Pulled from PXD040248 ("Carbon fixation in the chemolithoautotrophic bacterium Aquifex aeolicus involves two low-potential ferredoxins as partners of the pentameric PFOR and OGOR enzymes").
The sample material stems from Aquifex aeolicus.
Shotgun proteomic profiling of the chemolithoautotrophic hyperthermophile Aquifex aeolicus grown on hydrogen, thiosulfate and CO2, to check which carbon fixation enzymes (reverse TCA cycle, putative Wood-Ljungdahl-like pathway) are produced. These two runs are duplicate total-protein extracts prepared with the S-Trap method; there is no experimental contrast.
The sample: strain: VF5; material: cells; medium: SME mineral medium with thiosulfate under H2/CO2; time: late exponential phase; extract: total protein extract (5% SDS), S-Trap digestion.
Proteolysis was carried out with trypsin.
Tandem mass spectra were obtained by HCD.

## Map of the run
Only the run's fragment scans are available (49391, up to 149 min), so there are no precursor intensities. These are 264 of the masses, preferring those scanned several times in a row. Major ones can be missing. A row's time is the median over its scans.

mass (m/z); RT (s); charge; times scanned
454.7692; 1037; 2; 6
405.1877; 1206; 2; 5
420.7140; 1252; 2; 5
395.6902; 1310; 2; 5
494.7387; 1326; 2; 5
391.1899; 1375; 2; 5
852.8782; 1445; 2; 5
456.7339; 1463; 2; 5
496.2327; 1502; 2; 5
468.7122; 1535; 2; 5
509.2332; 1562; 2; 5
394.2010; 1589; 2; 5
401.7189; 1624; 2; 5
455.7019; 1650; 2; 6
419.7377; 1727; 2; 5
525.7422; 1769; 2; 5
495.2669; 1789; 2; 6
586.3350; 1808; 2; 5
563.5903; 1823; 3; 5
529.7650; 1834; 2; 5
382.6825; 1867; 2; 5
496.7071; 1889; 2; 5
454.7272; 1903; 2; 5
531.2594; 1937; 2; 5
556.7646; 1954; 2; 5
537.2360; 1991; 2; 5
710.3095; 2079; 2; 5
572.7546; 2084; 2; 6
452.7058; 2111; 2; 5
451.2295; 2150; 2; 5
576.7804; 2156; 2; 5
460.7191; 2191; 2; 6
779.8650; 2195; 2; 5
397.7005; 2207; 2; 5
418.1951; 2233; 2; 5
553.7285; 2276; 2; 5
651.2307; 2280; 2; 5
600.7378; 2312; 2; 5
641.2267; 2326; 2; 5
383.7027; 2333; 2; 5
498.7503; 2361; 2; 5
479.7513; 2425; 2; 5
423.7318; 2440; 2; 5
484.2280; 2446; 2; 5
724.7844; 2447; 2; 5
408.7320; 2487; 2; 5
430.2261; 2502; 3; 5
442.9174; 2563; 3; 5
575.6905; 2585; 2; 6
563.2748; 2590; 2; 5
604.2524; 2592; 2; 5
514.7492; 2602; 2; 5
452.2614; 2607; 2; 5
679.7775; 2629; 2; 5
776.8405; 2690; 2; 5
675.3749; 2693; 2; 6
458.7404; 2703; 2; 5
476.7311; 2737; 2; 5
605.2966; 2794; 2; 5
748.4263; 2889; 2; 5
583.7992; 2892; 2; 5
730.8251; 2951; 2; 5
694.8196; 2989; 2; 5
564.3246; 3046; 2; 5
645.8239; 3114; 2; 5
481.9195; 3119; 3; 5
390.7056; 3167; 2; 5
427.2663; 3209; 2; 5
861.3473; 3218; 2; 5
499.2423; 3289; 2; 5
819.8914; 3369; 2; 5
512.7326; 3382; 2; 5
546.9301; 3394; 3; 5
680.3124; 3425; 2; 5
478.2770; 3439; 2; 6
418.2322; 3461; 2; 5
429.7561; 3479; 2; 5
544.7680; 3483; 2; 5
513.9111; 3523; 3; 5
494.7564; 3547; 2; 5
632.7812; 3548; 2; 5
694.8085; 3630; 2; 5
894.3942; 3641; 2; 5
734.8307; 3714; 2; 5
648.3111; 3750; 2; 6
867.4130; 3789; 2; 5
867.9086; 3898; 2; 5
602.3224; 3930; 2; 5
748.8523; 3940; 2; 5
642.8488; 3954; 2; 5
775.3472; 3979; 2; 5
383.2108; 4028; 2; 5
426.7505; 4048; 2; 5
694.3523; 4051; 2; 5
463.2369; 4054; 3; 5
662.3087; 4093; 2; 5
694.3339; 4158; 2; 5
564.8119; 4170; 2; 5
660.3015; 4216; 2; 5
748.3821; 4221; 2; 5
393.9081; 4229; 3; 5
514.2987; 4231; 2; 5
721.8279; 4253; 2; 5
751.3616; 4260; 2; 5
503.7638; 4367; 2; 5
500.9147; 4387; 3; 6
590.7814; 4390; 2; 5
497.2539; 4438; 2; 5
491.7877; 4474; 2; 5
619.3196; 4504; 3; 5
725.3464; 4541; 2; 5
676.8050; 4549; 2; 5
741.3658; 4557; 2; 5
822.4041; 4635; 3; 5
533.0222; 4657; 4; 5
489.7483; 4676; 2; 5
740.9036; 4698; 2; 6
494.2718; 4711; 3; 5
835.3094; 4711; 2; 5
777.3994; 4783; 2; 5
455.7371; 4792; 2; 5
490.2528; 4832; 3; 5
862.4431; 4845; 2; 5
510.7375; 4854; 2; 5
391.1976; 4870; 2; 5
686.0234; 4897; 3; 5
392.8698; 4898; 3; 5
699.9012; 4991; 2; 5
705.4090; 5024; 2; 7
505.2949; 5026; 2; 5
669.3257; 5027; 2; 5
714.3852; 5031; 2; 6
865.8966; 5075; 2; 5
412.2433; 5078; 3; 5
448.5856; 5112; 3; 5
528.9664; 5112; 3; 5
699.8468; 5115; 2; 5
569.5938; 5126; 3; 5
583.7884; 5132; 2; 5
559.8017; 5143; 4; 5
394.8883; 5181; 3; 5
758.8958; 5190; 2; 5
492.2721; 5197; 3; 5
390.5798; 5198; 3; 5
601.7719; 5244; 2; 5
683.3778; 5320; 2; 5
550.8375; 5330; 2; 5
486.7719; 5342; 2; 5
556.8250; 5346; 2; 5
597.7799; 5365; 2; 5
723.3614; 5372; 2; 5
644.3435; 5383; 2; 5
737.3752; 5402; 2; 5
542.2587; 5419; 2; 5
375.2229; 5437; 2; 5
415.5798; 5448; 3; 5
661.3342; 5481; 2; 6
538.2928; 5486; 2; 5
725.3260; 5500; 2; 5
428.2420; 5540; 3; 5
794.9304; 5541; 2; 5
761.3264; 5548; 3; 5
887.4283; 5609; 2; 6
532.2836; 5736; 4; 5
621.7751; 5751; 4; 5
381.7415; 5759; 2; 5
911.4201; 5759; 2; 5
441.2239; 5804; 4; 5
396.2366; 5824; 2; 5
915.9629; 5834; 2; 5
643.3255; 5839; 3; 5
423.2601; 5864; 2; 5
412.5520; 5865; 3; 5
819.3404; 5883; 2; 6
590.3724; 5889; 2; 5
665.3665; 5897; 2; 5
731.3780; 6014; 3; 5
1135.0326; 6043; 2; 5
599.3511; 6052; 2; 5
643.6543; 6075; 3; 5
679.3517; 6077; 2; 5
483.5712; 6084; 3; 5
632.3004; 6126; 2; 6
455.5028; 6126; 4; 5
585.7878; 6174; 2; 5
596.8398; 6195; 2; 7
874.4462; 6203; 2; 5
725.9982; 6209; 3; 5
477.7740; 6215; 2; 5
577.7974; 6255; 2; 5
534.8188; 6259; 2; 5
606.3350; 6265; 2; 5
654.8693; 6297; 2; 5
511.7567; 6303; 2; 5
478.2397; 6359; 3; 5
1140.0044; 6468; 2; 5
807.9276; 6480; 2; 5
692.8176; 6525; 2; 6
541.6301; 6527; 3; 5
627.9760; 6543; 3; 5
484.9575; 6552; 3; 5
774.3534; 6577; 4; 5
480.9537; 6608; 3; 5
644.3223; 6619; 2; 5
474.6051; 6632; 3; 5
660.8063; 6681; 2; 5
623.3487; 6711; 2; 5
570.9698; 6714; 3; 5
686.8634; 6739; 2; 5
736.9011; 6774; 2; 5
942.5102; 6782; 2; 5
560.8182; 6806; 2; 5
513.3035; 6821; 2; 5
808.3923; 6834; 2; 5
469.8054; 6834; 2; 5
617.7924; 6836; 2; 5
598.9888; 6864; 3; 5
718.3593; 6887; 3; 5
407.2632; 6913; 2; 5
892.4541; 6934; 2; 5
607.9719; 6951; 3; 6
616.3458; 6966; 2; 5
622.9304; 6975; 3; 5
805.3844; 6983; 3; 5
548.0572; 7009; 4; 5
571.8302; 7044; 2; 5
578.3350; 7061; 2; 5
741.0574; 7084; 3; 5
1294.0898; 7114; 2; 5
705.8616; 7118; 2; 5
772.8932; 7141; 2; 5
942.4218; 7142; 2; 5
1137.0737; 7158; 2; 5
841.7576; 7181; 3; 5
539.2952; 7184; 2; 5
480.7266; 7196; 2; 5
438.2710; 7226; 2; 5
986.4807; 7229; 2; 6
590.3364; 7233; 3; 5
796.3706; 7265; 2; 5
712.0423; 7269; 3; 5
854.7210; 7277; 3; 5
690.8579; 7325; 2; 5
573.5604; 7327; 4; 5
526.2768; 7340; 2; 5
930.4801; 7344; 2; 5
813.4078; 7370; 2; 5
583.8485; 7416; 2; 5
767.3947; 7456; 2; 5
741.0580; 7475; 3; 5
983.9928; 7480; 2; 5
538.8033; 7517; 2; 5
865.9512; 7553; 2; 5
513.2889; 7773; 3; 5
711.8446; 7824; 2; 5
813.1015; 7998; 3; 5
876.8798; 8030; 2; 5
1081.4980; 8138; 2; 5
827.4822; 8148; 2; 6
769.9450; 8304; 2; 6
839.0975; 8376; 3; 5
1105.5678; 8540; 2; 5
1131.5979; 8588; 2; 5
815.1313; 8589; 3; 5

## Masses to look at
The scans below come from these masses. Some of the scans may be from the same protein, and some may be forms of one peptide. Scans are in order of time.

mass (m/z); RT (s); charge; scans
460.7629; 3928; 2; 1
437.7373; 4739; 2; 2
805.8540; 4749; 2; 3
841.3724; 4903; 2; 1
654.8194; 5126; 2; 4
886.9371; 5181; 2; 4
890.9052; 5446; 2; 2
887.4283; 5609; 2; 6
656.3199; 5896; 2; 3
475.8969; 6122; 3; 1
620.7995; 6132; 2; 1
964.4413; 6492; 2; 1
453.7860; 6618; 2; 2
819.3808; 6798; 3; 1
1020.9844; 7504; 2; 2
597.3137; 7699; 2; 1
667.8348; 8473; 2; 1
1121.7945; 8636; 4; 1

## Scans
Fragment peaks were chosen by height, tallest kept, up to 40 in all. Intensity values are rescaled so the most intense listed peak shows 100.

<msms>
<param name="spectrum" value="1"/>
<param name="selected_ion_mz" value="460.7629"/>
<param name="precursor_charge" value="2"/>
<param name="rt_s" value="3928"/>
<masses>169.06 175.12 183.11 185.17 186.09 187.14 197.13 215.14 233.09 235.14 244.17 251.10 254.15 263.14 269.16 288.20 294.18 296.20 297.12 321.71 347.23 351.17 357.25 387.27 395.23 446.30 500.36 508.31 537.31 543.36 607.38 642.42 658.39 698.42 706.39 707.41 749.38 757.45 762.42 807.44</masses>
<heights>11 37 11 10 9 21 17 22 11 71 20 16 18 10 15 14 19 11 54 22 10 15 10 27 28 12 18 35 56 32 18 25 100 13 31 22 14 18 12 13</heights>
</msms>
Peptide call: YVDGVIVR
Chance of being right: 0.99
Fragment assignments: y(1) 175.12 | a(2) 235.14 | b(2) 263.14 | y(3) 387.27 | y(5) 543.36 | y(6) 658.39 | y(7) 757.45

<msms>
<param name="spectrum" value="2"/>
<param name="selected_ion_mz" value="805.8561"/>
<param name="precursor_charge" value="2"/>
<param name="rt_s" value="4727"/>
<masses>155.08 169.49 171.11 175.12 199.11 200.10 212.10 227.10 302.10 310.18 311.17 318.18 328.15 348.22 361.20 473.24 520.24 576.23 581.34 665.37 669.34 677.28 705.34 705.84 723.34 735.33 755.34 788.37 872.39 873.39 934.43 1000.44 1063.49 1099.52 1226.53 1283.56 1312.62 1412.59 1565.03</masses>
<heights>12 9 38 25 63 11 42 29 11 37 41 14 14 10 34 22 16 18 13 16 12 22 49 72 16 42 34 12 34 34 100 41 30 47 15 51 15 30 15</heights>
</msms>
Peptide call: TPEGYEPNSYYYK
Chance of being right: 0.99
Fragment assignments: a(2) 171.11 | b(2) 199.11 | internal PN 212.10 | internal PE 227.10 | y(2) 310.18 | b(3) 328.15 | y(3) 473.24 | internal PEGYE 576.23 | b(6) 677.28 | y(5) 723.34 | y(12)++ 755.34 | y(7) 934.43 | y(8) 1063.49 | y(9) 1226.53 | y(10) 1283.56 | y(11) 1412.59

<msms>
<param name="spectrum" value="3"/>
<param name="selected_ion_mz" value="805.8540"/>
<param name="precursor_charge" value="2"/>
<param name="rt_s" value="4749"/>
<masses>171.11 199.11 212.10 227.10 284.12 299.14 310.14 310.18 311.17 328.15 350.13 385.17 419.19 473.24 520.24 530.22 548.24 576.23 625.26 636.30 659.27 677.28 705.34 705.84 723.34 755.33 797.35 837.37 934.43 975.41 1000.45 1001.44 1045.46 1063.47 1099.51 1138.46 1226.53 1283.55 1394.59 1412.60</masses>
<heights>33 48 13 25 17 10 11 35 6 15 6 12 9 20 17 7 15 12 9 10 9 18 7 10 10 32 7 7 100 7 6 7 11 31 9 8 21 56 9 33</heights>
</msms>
The same precursor as scan 2 and at about the same time. Recurring here: that scan's y(3), y(5), y(7), y(8), y(9), y(10), y(11) and y(12)++.
Peptide call: TPEGYEPNSYYYK
Chance of being right: 0.99
Fragment assignments: a(2) 171.11 | b(2) 199.11 | internal PN 212.10 | internal PE 227.10 | internal PEG 284.12 | internal PNS 299.14 | b(3)-H2O 310.14 | y(2) 310.18 | b(3) 328.15 | internal EGY 350.13 | b(4) 385.17 | y(6)++ 419.19 | y(3) 473.24 | a(5) 520.24 | b(5)-H2O 530.22 | b(5) 548.24 | internal PEGYE 576.23 | internal PNSYY 625.26 | y(4) 636.30 | b(6)-H2O 659.27 | b(6) 677.28 | y(5) 723.34 | y(12)++ 755.33 | y(6) 837.37 | y(7) 934.43 | b(9) 975.41 | y(8)-H2O 1045.46 | y(8) 1063.47 | b(10) 1138.46 | y(9) 1226.53 | y(10) 1283.55 | y(11)-H2O 1394.59 | y(11) 1412.60

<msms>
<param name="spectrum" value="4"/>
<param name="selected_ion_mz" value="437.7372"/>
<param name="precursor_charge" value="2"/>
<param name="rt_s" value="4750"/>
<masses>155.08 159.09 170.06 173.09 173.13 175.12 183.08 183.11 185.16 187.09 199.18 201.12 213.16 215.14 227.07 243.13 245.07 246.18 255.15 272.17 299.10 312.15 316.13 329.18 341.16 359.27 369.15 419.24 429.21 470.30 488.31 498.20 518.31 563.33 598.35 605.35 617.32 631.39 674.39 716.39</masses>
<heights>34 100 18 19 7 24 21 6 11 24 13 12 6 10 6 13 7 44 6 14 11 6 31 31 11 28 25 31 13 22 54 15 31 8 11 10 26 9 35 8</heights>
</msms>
Peptide call: EAWEIVK
Chance of being right: 0.95
Fragment assignments: immonium W 159.09 | a(2) 173.09 | b(2)-H2O 183.08 | internal IV-CO 185.16 | internal IV 213.16 | internal EI-CO 215.14 | internal EI 243.13 | y(2) 246.18 | internal WE 316.13 | y(5)-NH3++ 329.18 | y(3) 359.27 | b(3)-H2O 369.15 | internal WEI 429.21 | y(4)-H2O 470.30 | y(4) 488.31 | b(4)-H2O 498.20 | y(5) 674.39

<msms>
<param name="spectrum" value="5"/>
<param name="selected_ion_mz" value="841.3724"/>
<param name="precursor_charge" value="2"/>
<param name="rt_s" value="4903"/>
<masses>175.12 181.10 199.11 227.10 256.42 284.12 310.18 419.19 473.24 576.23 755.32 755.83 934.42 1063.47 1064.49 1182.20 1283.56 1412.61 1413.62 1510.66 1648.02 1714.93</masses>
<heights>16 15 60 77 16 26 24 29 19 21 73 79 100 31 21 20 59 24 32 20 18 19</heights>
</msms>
Against scan 2, the neutral mass is about 71.03 Da heavier. Recurring here: scan 2's y(2), y(3), y(7), y(8), y(10), y(11) and y(12)++.
Peptide call: ATPEGYEPNSYYYK
Chance of being right: 0.99
Fragment assignments: internal TP-H2O 181.10 | internal TP 199.11 | internal PE 227.10 | internal PEG 284.12 | y(2) 310.18 | y(3) 473.24 | internal PEGYE 576.23 | y(12)++ 755.32 | y(12)++ isotope 755.83 | y(7) 934.42 | y(8) 1063.47 | y(10) 1283.56 | y(11) 1412.61 | y(11) isotope 1413.62

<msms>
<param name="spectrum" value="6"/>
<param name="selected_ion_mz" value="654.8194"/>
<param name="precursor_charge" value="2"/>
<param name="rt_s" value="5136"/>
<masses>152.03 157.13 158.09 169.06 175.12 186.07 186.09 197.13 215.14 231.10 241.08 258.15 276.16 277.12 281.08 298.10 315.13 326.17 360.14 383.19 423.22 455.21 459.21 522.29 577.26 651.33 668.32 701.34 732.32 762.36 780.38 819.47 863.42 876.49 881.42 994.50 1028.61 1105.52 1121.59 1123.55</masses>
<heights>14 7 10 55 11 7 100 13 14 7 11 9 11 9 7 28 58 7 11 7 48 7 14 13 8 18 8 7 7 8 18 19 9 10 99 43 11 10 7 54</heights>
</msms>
Peptide call: GQEITEEVFEK
Chance of being right: 0.99
Fragment assignments: a(2) 158.09 | b(2)-NH3 169.06 | b(2) 186.09 | internal IT-H2O 197.13 | internal IT 215.14 | internal TE 231.10 | y(2)-H2O 258.15 | y(2) 276.16 | internal FE 277.12 | b(3)-NH3 298.10 | b(3) 315.13 | y(5)++ 326.17 | internal TEE 360.14 | y(3) 423.22 | internal TEEV 459.21 | y(4) 522.29 | y(5) 651.33 | y(6)-H2O 762.36 | y(6) 780.38 | y(7)-H2O 863.42 | y(7) 881.42 | y(8) 994.50 | y(9) 1123.55

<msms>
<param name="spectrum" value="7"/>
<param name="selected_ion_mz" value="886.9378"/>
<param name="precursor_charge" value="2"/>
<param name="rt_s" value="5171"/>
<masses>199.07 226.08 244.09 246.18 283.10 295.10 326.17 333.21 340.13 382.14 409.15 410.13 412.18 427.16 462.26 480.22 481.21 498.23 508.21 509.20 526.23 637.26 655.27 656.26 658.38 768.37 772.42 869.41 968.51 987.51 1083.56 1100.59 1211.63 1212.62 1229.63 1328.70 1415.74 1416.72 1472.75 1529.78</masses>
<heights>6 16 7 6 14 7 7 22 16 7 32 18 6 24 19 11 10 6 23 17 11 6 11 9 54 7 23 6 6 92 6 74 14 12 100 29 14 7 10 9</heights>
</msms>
Peptide call: ENGGSVELTNNPVESVK
Chance of being right: 0.99
Fragment assignments: b(2)-H2O 226.08 | b(2) 244.09 | y(2) 246.18 | b(3)-H2O 283.10 | internal PVE 326.17 | y(3) 333.21 | b(4)-H2O 340.13 | b(5)-H2O 427.16 | y(4) 462.26 | b(6)-H2O 526.23 | b(7)-NH3 656.26 | y(6) 658.38 | y(7) 772.42 | y(9) 987.51 | y(10)-NH3 1083.56 | y(10) 1100.59 | y(11)-H2O 1211.63 | y(11)-NH3 1212.62 | y(11) 1229.63 | y(12) 1328.70 | y(13) 1415.74 | y(14) 1472.75 | y(15) 1529.78

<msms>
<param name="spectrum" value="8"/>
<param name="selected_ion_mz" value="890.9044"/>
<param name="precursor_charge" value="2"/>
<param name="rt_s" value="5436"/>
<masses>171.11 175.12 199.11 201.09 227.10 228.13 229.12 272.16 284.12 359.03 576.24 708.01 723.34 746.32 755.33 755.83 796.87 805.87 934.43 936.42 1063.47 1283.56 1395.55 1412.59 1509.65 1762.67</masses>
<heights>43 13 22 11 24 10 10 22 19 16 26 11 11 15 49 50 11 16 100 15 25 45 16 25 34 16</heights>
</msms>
Against scan 5, the neutral mass is about 99.06 Da heavier. The peaks in common include that scan's y(7), y(8), y(10), y(11) and y(12)++.
Peptide call: VATPEGYEPNSYYYK
Chance of being right: 0.99
Fragment assignments: b(2) 171.11 | internal TP 199.11 | internal PE 227.10 | b(3) 272.16 | internal PEG 284.12 | y(5) 723.34 | y(12)-H2O++ 746.32 | y(12)++ 755.33 | y(12)++ isotope 755.83 | y(13)++ 805.87 | y(7) 934.43 | y(8) 1063.47 | y(10) 1283.56 | y(11) 1412.59 | y(12) 1509.65

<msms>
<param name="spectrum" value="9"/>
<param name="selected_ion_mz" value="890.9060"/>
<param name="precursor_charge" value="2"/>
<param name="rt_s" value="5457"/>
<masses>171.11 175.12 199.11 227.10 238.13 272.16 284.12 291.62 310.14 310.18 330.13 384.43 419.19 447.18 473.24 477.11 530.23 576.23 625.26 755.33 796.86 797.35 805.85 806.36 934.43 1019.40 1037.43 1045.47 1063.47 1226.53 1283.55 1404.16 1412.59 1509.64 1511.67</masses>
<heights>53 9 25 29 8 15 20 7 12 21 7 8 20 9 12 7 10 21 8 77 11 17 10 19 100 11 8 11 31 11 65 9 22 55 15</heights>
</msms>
The same precursor as scan 8 and at about the same time. Recurring here: scan 8's b(3), y(7), y(8), y(10), y(11), y(12), y(12)++ and y(13)++.
Peptide call: VATPEGYEPNSYYYK
Chance of being right: 0.99
Fragment assignments: b(2) 171.11 | internal TP 199.11 | internal PE 227.10 | b(3) 272.16 | internal PEG 284.12 | y(2) 310.18 | internal PEGY 447.18 | y(3) 473.24 | internal PEGYE 576.23 | internal PNSYY 625.26 | y(12)++ 755.33 | y(13)-H2O++ 796.86 | y(13)-NH3++ 797.35 | y(13)++ 805.85 | y(7) 934.43 | y(8)-H2O 1045.47 | y(8) 1063.47 | y(9) 1226.53 | y(10) 1283.55 | y(11) 1412.59 | y(12) 1509.64

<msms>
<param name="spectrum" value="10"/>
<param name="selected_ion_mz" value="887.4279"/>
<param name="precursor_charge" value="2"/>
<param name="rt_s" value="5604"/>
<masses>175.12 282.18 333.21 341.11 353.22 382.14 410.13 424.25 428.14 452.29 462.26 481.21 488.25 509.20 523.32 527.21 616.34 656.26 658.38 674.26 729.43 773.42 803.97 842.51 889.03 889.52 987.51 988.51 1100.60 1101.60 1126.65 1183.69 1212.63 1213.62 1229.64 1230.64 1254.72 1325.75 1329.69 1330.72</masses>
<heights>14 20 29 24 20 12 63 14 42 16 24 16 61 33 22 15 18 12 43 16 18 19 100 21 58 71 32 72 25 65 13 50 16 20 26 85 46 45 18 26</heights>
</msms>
Relative to scan 7, this peptide measures about 0.98 Da heavier. The peaks in common include that scan's y(3), y(4), y(6), y(9), y(10) and y(11).
Peptide call: EN(+0.98)GGSVELTNNPVESVK
Chance of being right: 0.85
Fragment assignments: y(3) 333.21 | b(4)-H2O 341.11 | b(5)-H2O 428.14 | y(4) 462.26 | b(6)-H2O 527.21 | b(7)-H2O 656.26 | y(6) 658.38 | b(7) 674.26 | y(9) 987.51 | y(10) 1100.60 | y(11)-NH3 1212.63 | y(11)-NH3 isotope 1213.62 | y(11) 1229.64

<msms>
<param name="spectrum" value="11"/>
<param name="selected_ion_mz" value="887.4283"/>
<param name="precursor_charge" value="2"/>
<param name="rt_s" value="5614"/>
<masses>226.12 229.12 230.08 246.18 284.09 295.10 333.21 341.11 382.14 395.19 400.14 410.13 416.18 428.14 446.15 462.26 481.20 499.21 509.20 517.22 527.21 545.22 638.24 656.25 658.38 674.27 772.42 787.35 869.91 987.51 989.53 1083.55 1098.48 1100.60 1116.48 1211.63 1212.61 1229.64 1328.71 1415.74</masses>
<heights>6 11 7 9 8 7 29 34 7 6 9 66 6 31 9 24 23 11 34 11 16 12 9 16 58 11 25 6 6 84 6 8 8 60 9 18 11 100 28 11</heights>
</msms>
Same precursor as scan 10 and at about the same time. The peaks in common include scan 10's b(7), y(3), y(4), y(6), y(9), y(10) and y(11).
Peptide call: EN(+0.98)GGSVELTNNPVESVK
Chance of being right: 0.95
Fragment assignments: internal VE 229.12 | internal N(+0.98)GG 230.08 | y(2) 246.18 | b(3)-H2O 284.09 | y(3) 333.21 | b(4)-H2O 341.11 | b(5)-H2O 428.14 | b(5) 446.15 | y(4) 462.26 | a(6) 517.22 | b(6)-H2O 527.21 | b(6) 545.22 | b(7)-H2O 656.25 | y(6) 658.38 | b(7) 674.27 | y(7) 772.42 | b(8) 787.35 | y(9) 987.51 | b(11)-H2O 1098.48 | y(10) 1100.60 | b(11) 1116.48 | y(11)-H2O 1211.63 | y(11)-NH3 1212.61 | y(11) 1229.64 | y(12) 1328.71 | y(13) 1415.74

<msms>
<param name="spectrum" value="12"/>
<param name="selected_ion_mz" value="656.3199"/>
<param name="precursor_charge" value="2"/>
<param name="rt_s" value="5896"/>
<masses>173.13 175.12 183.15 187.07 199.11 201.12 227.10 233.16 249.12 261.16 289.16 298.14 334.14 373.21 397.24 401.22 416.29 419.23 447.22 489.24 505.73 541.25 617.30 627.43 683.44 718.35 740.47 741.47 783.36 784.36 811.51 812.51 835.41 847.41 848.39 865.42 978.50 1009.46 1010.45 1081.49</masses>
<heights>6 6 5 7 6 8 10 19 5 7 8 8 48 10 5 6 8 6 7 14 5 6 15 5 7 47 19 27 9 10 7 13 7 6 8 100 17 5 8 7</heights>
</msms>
Peptide call: ADFIFTQAENR
Chance of being right: 0.99
Fragment assignments: y(1) 175.12 | b(2) 187.07 | internal FI-CO 233.16 | internal FT 249.12 | internal FI 261.16 | y(2) 289.16 | b(3) 334.14 | a(4) 419.23 | b(4) 447.22 | y(4) 489.24 | y(5) 617.30 | y(6) 718.35 | y(7)-H2O 847.41 | y(7)-NH3 848.39 | y(7) 865.42 | y(8) 978.50

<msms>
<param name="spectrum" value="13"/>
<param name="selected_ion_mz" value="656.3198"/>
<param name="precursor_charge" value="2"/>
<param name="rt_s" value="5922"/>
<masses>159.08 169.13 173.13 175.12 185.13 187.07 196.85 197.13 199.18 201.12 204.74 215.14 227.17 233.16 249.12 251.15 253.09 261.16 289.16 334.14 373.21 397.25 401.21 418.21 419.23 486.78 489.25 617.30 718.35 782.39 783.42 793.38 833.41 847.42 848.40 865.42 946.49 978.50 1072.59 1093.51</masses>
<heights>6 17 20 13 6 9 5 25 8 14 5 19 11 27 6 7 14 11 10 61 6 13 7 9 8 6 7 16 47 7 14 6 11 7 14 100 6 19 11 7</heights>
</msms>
The same precursor as scan 12 and at about the same time. Recurring here: scan 12's b(3), y(1), y(2), y(4), y(5), y(6), y(7) and y(8).
Peptide call: ADFIFTQAENR
Chance of being right: 0.99
Fragment assignments: a(2) 159.08 | y(1) 175.12 | b(2) 187.07 | internal FI-CO 233.16 | internal FT 249.12 | internal FI 261.16 | y(2) 289.16 | b(3) 334.14 | y(3) 418.21 | y(4) 489.25 | y(5) 617.30 | y(6) 718.35 | y(7)-NH3 848.40 | y(7) 865.42 | y(8) 978.50

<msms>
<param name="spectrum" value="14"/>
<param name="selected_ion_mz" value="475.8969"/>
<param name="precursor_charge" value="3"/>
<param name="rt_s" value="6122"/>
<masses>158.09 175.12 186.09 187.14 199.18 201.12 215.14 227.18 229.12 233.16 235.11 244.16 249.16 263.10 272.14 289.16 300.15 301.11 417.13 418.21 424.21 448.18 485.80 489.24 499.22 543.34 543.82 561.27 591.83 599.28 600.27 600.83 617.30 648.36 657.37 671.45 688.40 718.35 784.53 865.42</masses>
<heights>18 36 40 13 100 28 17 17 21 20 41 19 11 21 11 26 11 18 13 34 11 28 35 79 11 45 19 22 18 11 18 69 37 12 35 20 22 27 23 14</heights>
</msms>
Relative to scan 12, this peptide measures about 114.04 Da heavier. Recurring here: scan 12's y(1), y(2), y(4), y(5), y(6) and y(7). Moved by the same mass: that scan's b(2) to 301.11 (b(3) here), b(3) to 448.18 (b(4) here), b(4) to 561.27 (b(5) here).
Peptide call: NADFIFTQAENR
Chance of being right: 0.99
Fragment assignments: a(2) 158.09 | y(1) 175.12 | b(2) 186.09 | internal DF-CO 235.11 | internal DF 263.10 | y(2)-NH3 272.14 | y(2) 289.16 | y(5)-H2O++ 300.15 | b(3) 301.11 | y(3) 418.21 | y(7)-H2O++ 424.21 | b(4) 448.18 | y(4) 489.24 | b(5) 561.27 | y(5)-H2O 599.28 | y(5)-NH3 600.27 | y(5) 617.30 | y(6) 718.35 | y(7) 865.42

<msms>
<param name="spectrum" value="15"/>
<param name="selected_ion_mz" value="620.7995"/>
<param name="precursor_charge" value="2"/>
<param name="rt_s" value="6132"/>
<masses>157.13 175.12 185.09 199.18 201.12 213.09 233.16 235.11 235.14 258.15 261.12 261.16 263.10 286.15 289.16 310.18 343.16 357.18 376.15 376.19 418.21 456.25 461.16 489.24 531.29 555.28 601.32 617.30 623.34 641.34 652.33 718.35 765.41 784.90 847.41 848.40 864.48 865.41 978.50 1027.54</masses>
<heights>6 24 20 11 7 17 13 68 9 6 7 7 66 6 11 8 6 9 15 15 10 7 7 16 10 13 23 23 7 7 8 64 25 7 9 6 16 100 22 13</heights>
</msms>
Compared with scan 13, the neutral mass is about 71.04 Da lighter. Shared peaks include that scan's y(1), y(2), y(3), y(4), y(5), y(6), y(7) and y(8). Moved by the same mass: that scan's b(3) to 263.10 (b(2) here).
Peptide call: DFIFTQAENR
Chance of being right: 0.99
Fragment assignments: y(1) 175.12 | internal FI-CO 233.16 | a(2) 235.11 | internal FI 261.16 | b(2) 263.10 | y(2) 289.16 | y(3) 418.21 | y(4) 489.24 | y(5) 617.30 | y(6) 718.35 | y(7)-H2O 847.41 | y(7) 865.41 | y(8) 978.50

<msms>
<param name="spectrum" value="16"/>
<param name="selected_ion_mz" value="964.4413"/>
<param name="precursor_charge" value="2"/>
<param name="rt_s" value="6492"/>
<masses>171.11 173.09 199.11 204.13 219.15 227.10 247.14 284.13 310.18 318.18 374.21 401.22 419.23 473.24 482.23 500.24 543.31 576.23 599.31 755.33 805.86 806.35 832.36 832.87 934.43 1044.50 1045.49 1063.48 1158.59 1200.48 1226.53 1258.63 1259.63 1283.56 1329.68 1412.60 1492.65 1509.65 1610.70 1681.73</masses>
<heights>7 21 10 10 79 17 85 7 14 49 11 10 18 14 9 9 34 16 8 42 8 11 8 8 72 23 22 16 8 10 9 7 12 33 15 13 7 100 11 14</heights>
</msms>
Against scan 9, the neutral mass is about 147.07 Da heavier. The peaks in common include scan 9's y(7), y(8), y(9), y(10), y(11), y(12), y(12)++ and y(13)++. Moved by the same mass: scan 9's b(2) to 318.18 (b(3) here), b(3) to 419.23 (b(4) here).
Peptide call: FVATPEGYEPNSYYYK
Chance of being right: 0.99
Fragment assignments: internal VA 171.11 | internal AT 173.09 | internal TP 199.11 | a(2) 219.15 | internal PE 227.10 | b(2) 247.14 | internal PEG 284.13 | y(2) 310.18 | b(3) 318.18 | b(4)-H2O 401.22 | b(4) 419.23 | y(3) 473.24 | internal PEGYE 576.23 | y(12)++ 755.33 | y(13)++ 805.86 | y(13)++ isotope 806.35 | y(14)-H2O++ 832.36 | y(7) 934.43 | y(8) 1063.48 | y(9) 1226.53 | y(10) 1283.56 | y(11) 1412.60 | y(12) 1509.65 | y(13) 1610.70 | y(14) 1681.73

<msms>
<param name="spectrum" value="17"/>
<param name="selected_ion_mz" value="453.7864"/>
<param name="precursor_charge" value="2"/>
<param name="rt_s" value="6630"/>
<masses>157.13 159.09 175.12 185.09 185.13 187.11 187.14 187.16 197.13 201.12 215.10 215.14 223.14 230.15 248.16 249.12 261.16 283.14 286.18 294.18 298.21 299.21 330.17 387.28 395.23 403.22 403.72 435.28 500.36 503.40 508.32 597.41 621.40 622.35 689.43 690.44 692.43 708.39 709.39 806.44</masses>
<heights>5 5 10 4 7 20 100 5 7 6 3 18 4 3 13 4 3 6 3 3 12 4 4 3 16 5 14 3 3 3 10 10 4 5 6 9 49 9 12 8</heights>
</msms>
Peptide call: TIALLFTK
Chance of being right: 0.99
Fragment assignments: internal IA-CO 157.13 | internal IA 185.13 | a(2) 187.14 | b(2)-H2O 197.13 | b(2) 215.14 | y(2)-H2O 230.15 | y(2) 248.16 | internal FT 249.12 | internal LF 261.16 | b(3) 286.18 | internal IAL 298.21 | y(3) 395.23 | y(4) 508.32 | y(5) 621.40 | y(6) 692.43

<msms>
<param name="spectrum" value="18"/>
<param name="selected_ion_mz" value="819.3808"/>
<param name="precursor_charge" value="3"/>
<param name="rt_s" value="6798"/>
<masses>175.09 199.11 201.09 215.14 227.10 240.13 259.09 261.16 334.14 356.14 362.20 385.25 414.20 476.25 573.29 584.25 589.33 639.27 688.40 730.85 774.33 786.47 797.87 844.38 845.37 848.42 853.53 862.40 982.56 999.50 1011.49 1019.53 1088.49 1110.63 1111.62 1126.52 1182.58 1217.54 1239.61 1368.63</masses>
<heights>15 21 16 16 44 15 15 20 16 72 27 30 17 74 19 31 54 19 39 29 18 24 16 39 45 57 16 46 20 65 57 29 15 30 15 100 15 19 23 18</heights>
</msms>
Peptide call: QKEEFEAPEEIDYC(+57.02)VINTNK
Chance of being right: 0.99
Fragment assignments: internal PE-CO 199.11 | internal EA 201.09 | internal PE 227.10 | b(2)-NH3 240.13 | internal EE 259.09 | y(2) 261.16 | internal PEE 356.14 | y(3) 362.20 | y(4) 476.25 | internal PEEID 584.25 | y(5) 589.33 | y(6) 688.40 | b(6)-NH3 774.33 | y(13)++ 797.87 | b(7)-H2O 844.38 | b(7)-NH3 845.37 | y(7) 848.42 | b(7) 862.40 | y(8) 1011.49 | b(9) 1088.49 | y(9) 1126.52 | b(10) 1217.54 | y(10) 1239.61 | y(11) 1368.63

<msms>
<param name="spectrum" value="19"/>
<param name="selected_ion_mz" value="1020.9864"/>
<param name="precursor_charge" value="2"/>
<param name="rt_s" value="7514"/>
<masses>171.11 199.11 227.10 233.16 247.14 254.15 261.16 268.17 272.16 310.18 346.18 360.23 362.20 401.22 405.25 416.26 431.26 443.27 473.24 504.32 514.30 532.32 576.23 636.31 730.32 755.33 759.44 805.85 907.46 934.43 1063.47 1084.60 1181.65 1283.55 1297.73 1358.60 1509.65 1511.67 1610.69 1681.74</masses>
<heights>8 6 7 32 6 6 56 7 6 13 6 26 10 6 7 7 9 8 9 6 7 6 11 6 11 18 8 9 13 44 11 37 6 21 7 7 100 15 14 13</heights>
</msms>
Compared with scan 16, the neutral mass is about 113.09 Da heavier. Shared peaks include that scan's y(7), y(8), y(10), y(12), y(12)++, y(13), y(13)++ and y(14). Shifted by that mass: scan 16's b(2) to 360.23 (b(3) here), b(3) to 431.26 (b(4) here), b(4) to 532.32 (b(5) here).
Peptide call: LFVATPEGYEPNSYYYK
Chance of being right: 0.99
Fragment assignments: internal VA 171.11 | internal TP 199.11 | internal PE 227.10 | a(2) 233.16 | internal FV 247.14 | internal VAT-H2O 254.15 | b(2) 261.16 | internal VAT 272.16 | y(2) 310.18 | b(3) 360.23 | b(4) 431.26 | y(3) 473.24 | a(5) 504.32 | b(5)-H2O 514.30 | b(5) 532.32 | internal PEGYE 576.23 | y(4) 636.31 | y(12)++ 755.33 | y(13)++ 805.85 | y(7) 934.43 | y(8) 1063.47 | y(10) 1283.55 | y(12) 1509.65 | y(13) 1610.69 | y(14) 1681.74

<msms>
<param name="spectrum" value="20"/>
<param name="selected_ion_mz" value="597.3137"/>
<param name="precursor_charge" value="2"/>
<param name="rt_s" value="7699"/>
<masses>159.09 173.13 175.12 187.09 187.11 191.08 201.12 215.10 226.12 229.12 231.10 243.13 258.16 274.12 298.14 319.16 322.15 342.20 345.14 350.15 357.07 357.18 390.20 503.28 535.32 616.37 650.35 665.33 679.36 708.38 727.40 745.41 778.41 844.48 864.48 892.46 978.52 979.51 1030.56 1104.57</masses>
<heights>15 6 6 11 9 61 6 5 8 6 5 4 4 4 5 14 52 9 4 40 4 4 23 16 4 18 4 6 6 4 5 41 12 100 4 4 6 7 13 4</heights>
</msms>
Peptide call: none found

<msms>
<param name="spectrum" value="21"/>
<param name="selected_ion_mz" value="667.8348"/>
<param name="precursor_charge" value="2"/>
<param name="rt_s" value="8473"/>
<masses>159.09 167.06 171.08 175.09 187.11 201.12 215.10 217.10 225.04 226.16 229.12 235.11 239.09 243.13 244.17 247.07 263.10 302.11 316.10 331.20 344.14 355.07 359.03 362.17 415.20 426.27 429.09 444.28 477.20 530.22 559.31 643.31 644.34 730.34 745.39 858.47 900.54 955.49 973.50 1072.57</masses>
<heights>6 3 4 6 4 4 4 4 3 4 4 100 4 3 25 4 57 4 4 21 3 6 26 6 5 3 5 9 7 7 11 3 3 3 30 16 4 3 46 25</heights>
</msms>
Peptide call: DFVDLWDLSPK
Chance of being right: 0.99
Fragment assignments: immonium W 159.09 | internal VD-CO 187.11 | internal LS 201.12 | internal VD 215.10 | y(2)-H2O 226.16 | internal DL 229.12 | a(2) 235.11 | y(2) 244.17 | b(2) 263.10 | internal WD 302.11 | y(3) 331.20 | b(3) 362.17 | internal DLW 415.20 | y(4)-H2O 426.27 | y(4) 444.28 | b(4) 477.20 | internal DLWD 530.22 | y(5) 559.31 | y(6) 745.39 | y(7) 858.47 | y(8)-H2O 955.49 | y(8) 973.50 | y(9) 1072.57

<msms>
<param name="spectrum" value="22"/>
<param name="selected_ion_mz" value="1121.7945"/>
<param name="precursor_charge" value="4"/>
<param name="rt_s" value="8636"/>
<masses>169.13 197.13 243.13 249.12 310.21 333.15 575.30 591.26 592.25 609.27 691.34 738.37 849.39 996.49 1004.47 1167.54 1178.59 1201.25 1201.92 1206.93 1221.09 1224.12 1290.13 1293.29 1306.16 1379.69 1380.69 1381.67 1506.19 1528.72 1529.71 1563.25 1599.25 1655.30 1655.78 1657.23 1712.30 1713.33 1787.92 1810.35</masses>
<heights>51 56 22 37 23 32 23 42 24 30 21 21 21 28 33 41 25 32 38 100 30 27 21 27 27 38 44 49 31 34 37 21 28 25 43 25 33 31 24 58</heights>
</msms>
Peptide call: EFANFASVPVINALTNMSHPC(+57.02)QILSDVFTLYEHYGEELK
Chance of being right: 0.90
Fragment assignments: a(2) 249.12 | y(5) 575.30 | b(5)-H2O 591.26 | b(5)-NH3 592.25 | b(5) 609.27 | y(11)++ 691.34 | y(6) 738.37 | b(8)-NH3 849.39 | y(8) 1004.47 | y(9) 1167.54 | y(31)+++ 1206.93 | y(20)++ 1221.09 | y(36)+++ 1379.69 | y(11) 1381.67 | y(25)++ 1506.19 | y(12) 1528.72 | y(28)++ 1655.30

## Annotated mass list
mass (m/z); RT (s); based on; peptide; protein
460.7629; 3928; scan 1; YVDGVIVR; argF
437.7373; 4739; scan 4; EAWEIVK; argF
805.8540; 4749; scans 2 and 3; TPEGYEPNSYYYK; argF
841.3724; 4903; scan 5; ATPEGYEPNSYYYK; argF
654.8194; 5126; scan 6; GQEITEEVFEK; argF
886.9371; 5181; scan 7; ENGGSVELTNNPVESVK; argF
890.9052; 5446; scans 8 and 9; VATPEGYEPNSYYYK; argF
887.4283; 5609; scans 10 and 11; EN(+0.98)GGSVELTNNPVESVK; argF
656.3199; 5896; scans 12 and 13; ADFIFTQAENR; argF
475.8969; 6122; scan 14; NADFIFTQAENR; argF
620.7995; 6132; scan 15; DFIFTQAENR; argF
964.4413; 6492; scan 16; FVATPEGYEPNSYYYK; argF
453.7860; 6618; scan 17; TIALLFTK; argF
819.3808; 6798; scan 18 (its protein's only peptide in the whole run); QKEEFEAPEEIDYC(+57.02)VINTNK; gluconokinase (O67460) (rests on one peptide)
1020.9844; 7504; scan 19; LFVATPEGYEPNSYYYK; argF
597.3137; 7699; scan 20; unassigned; -
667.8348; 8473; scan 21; DFVDLWDLSPK; argF
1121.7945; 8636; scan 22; EFANFASVPVINALTNMSHPC(+57.02)QILSDVFTLYEHYGEELK; argF

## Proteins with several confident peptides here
- Scans 1, 2, 3, 4, 5, 6, 7, 8, 9, 10, 11, 12, 13, 14, 15, 16, 17, 19, 21 and 22: 15 peptides of Ornithine carbamoyltransferase (argF, O67607). These scans cover residues 4-21, 41-48, 94-101, 110-148, 176-192, 200-216 and 267-289 of its 306 residues.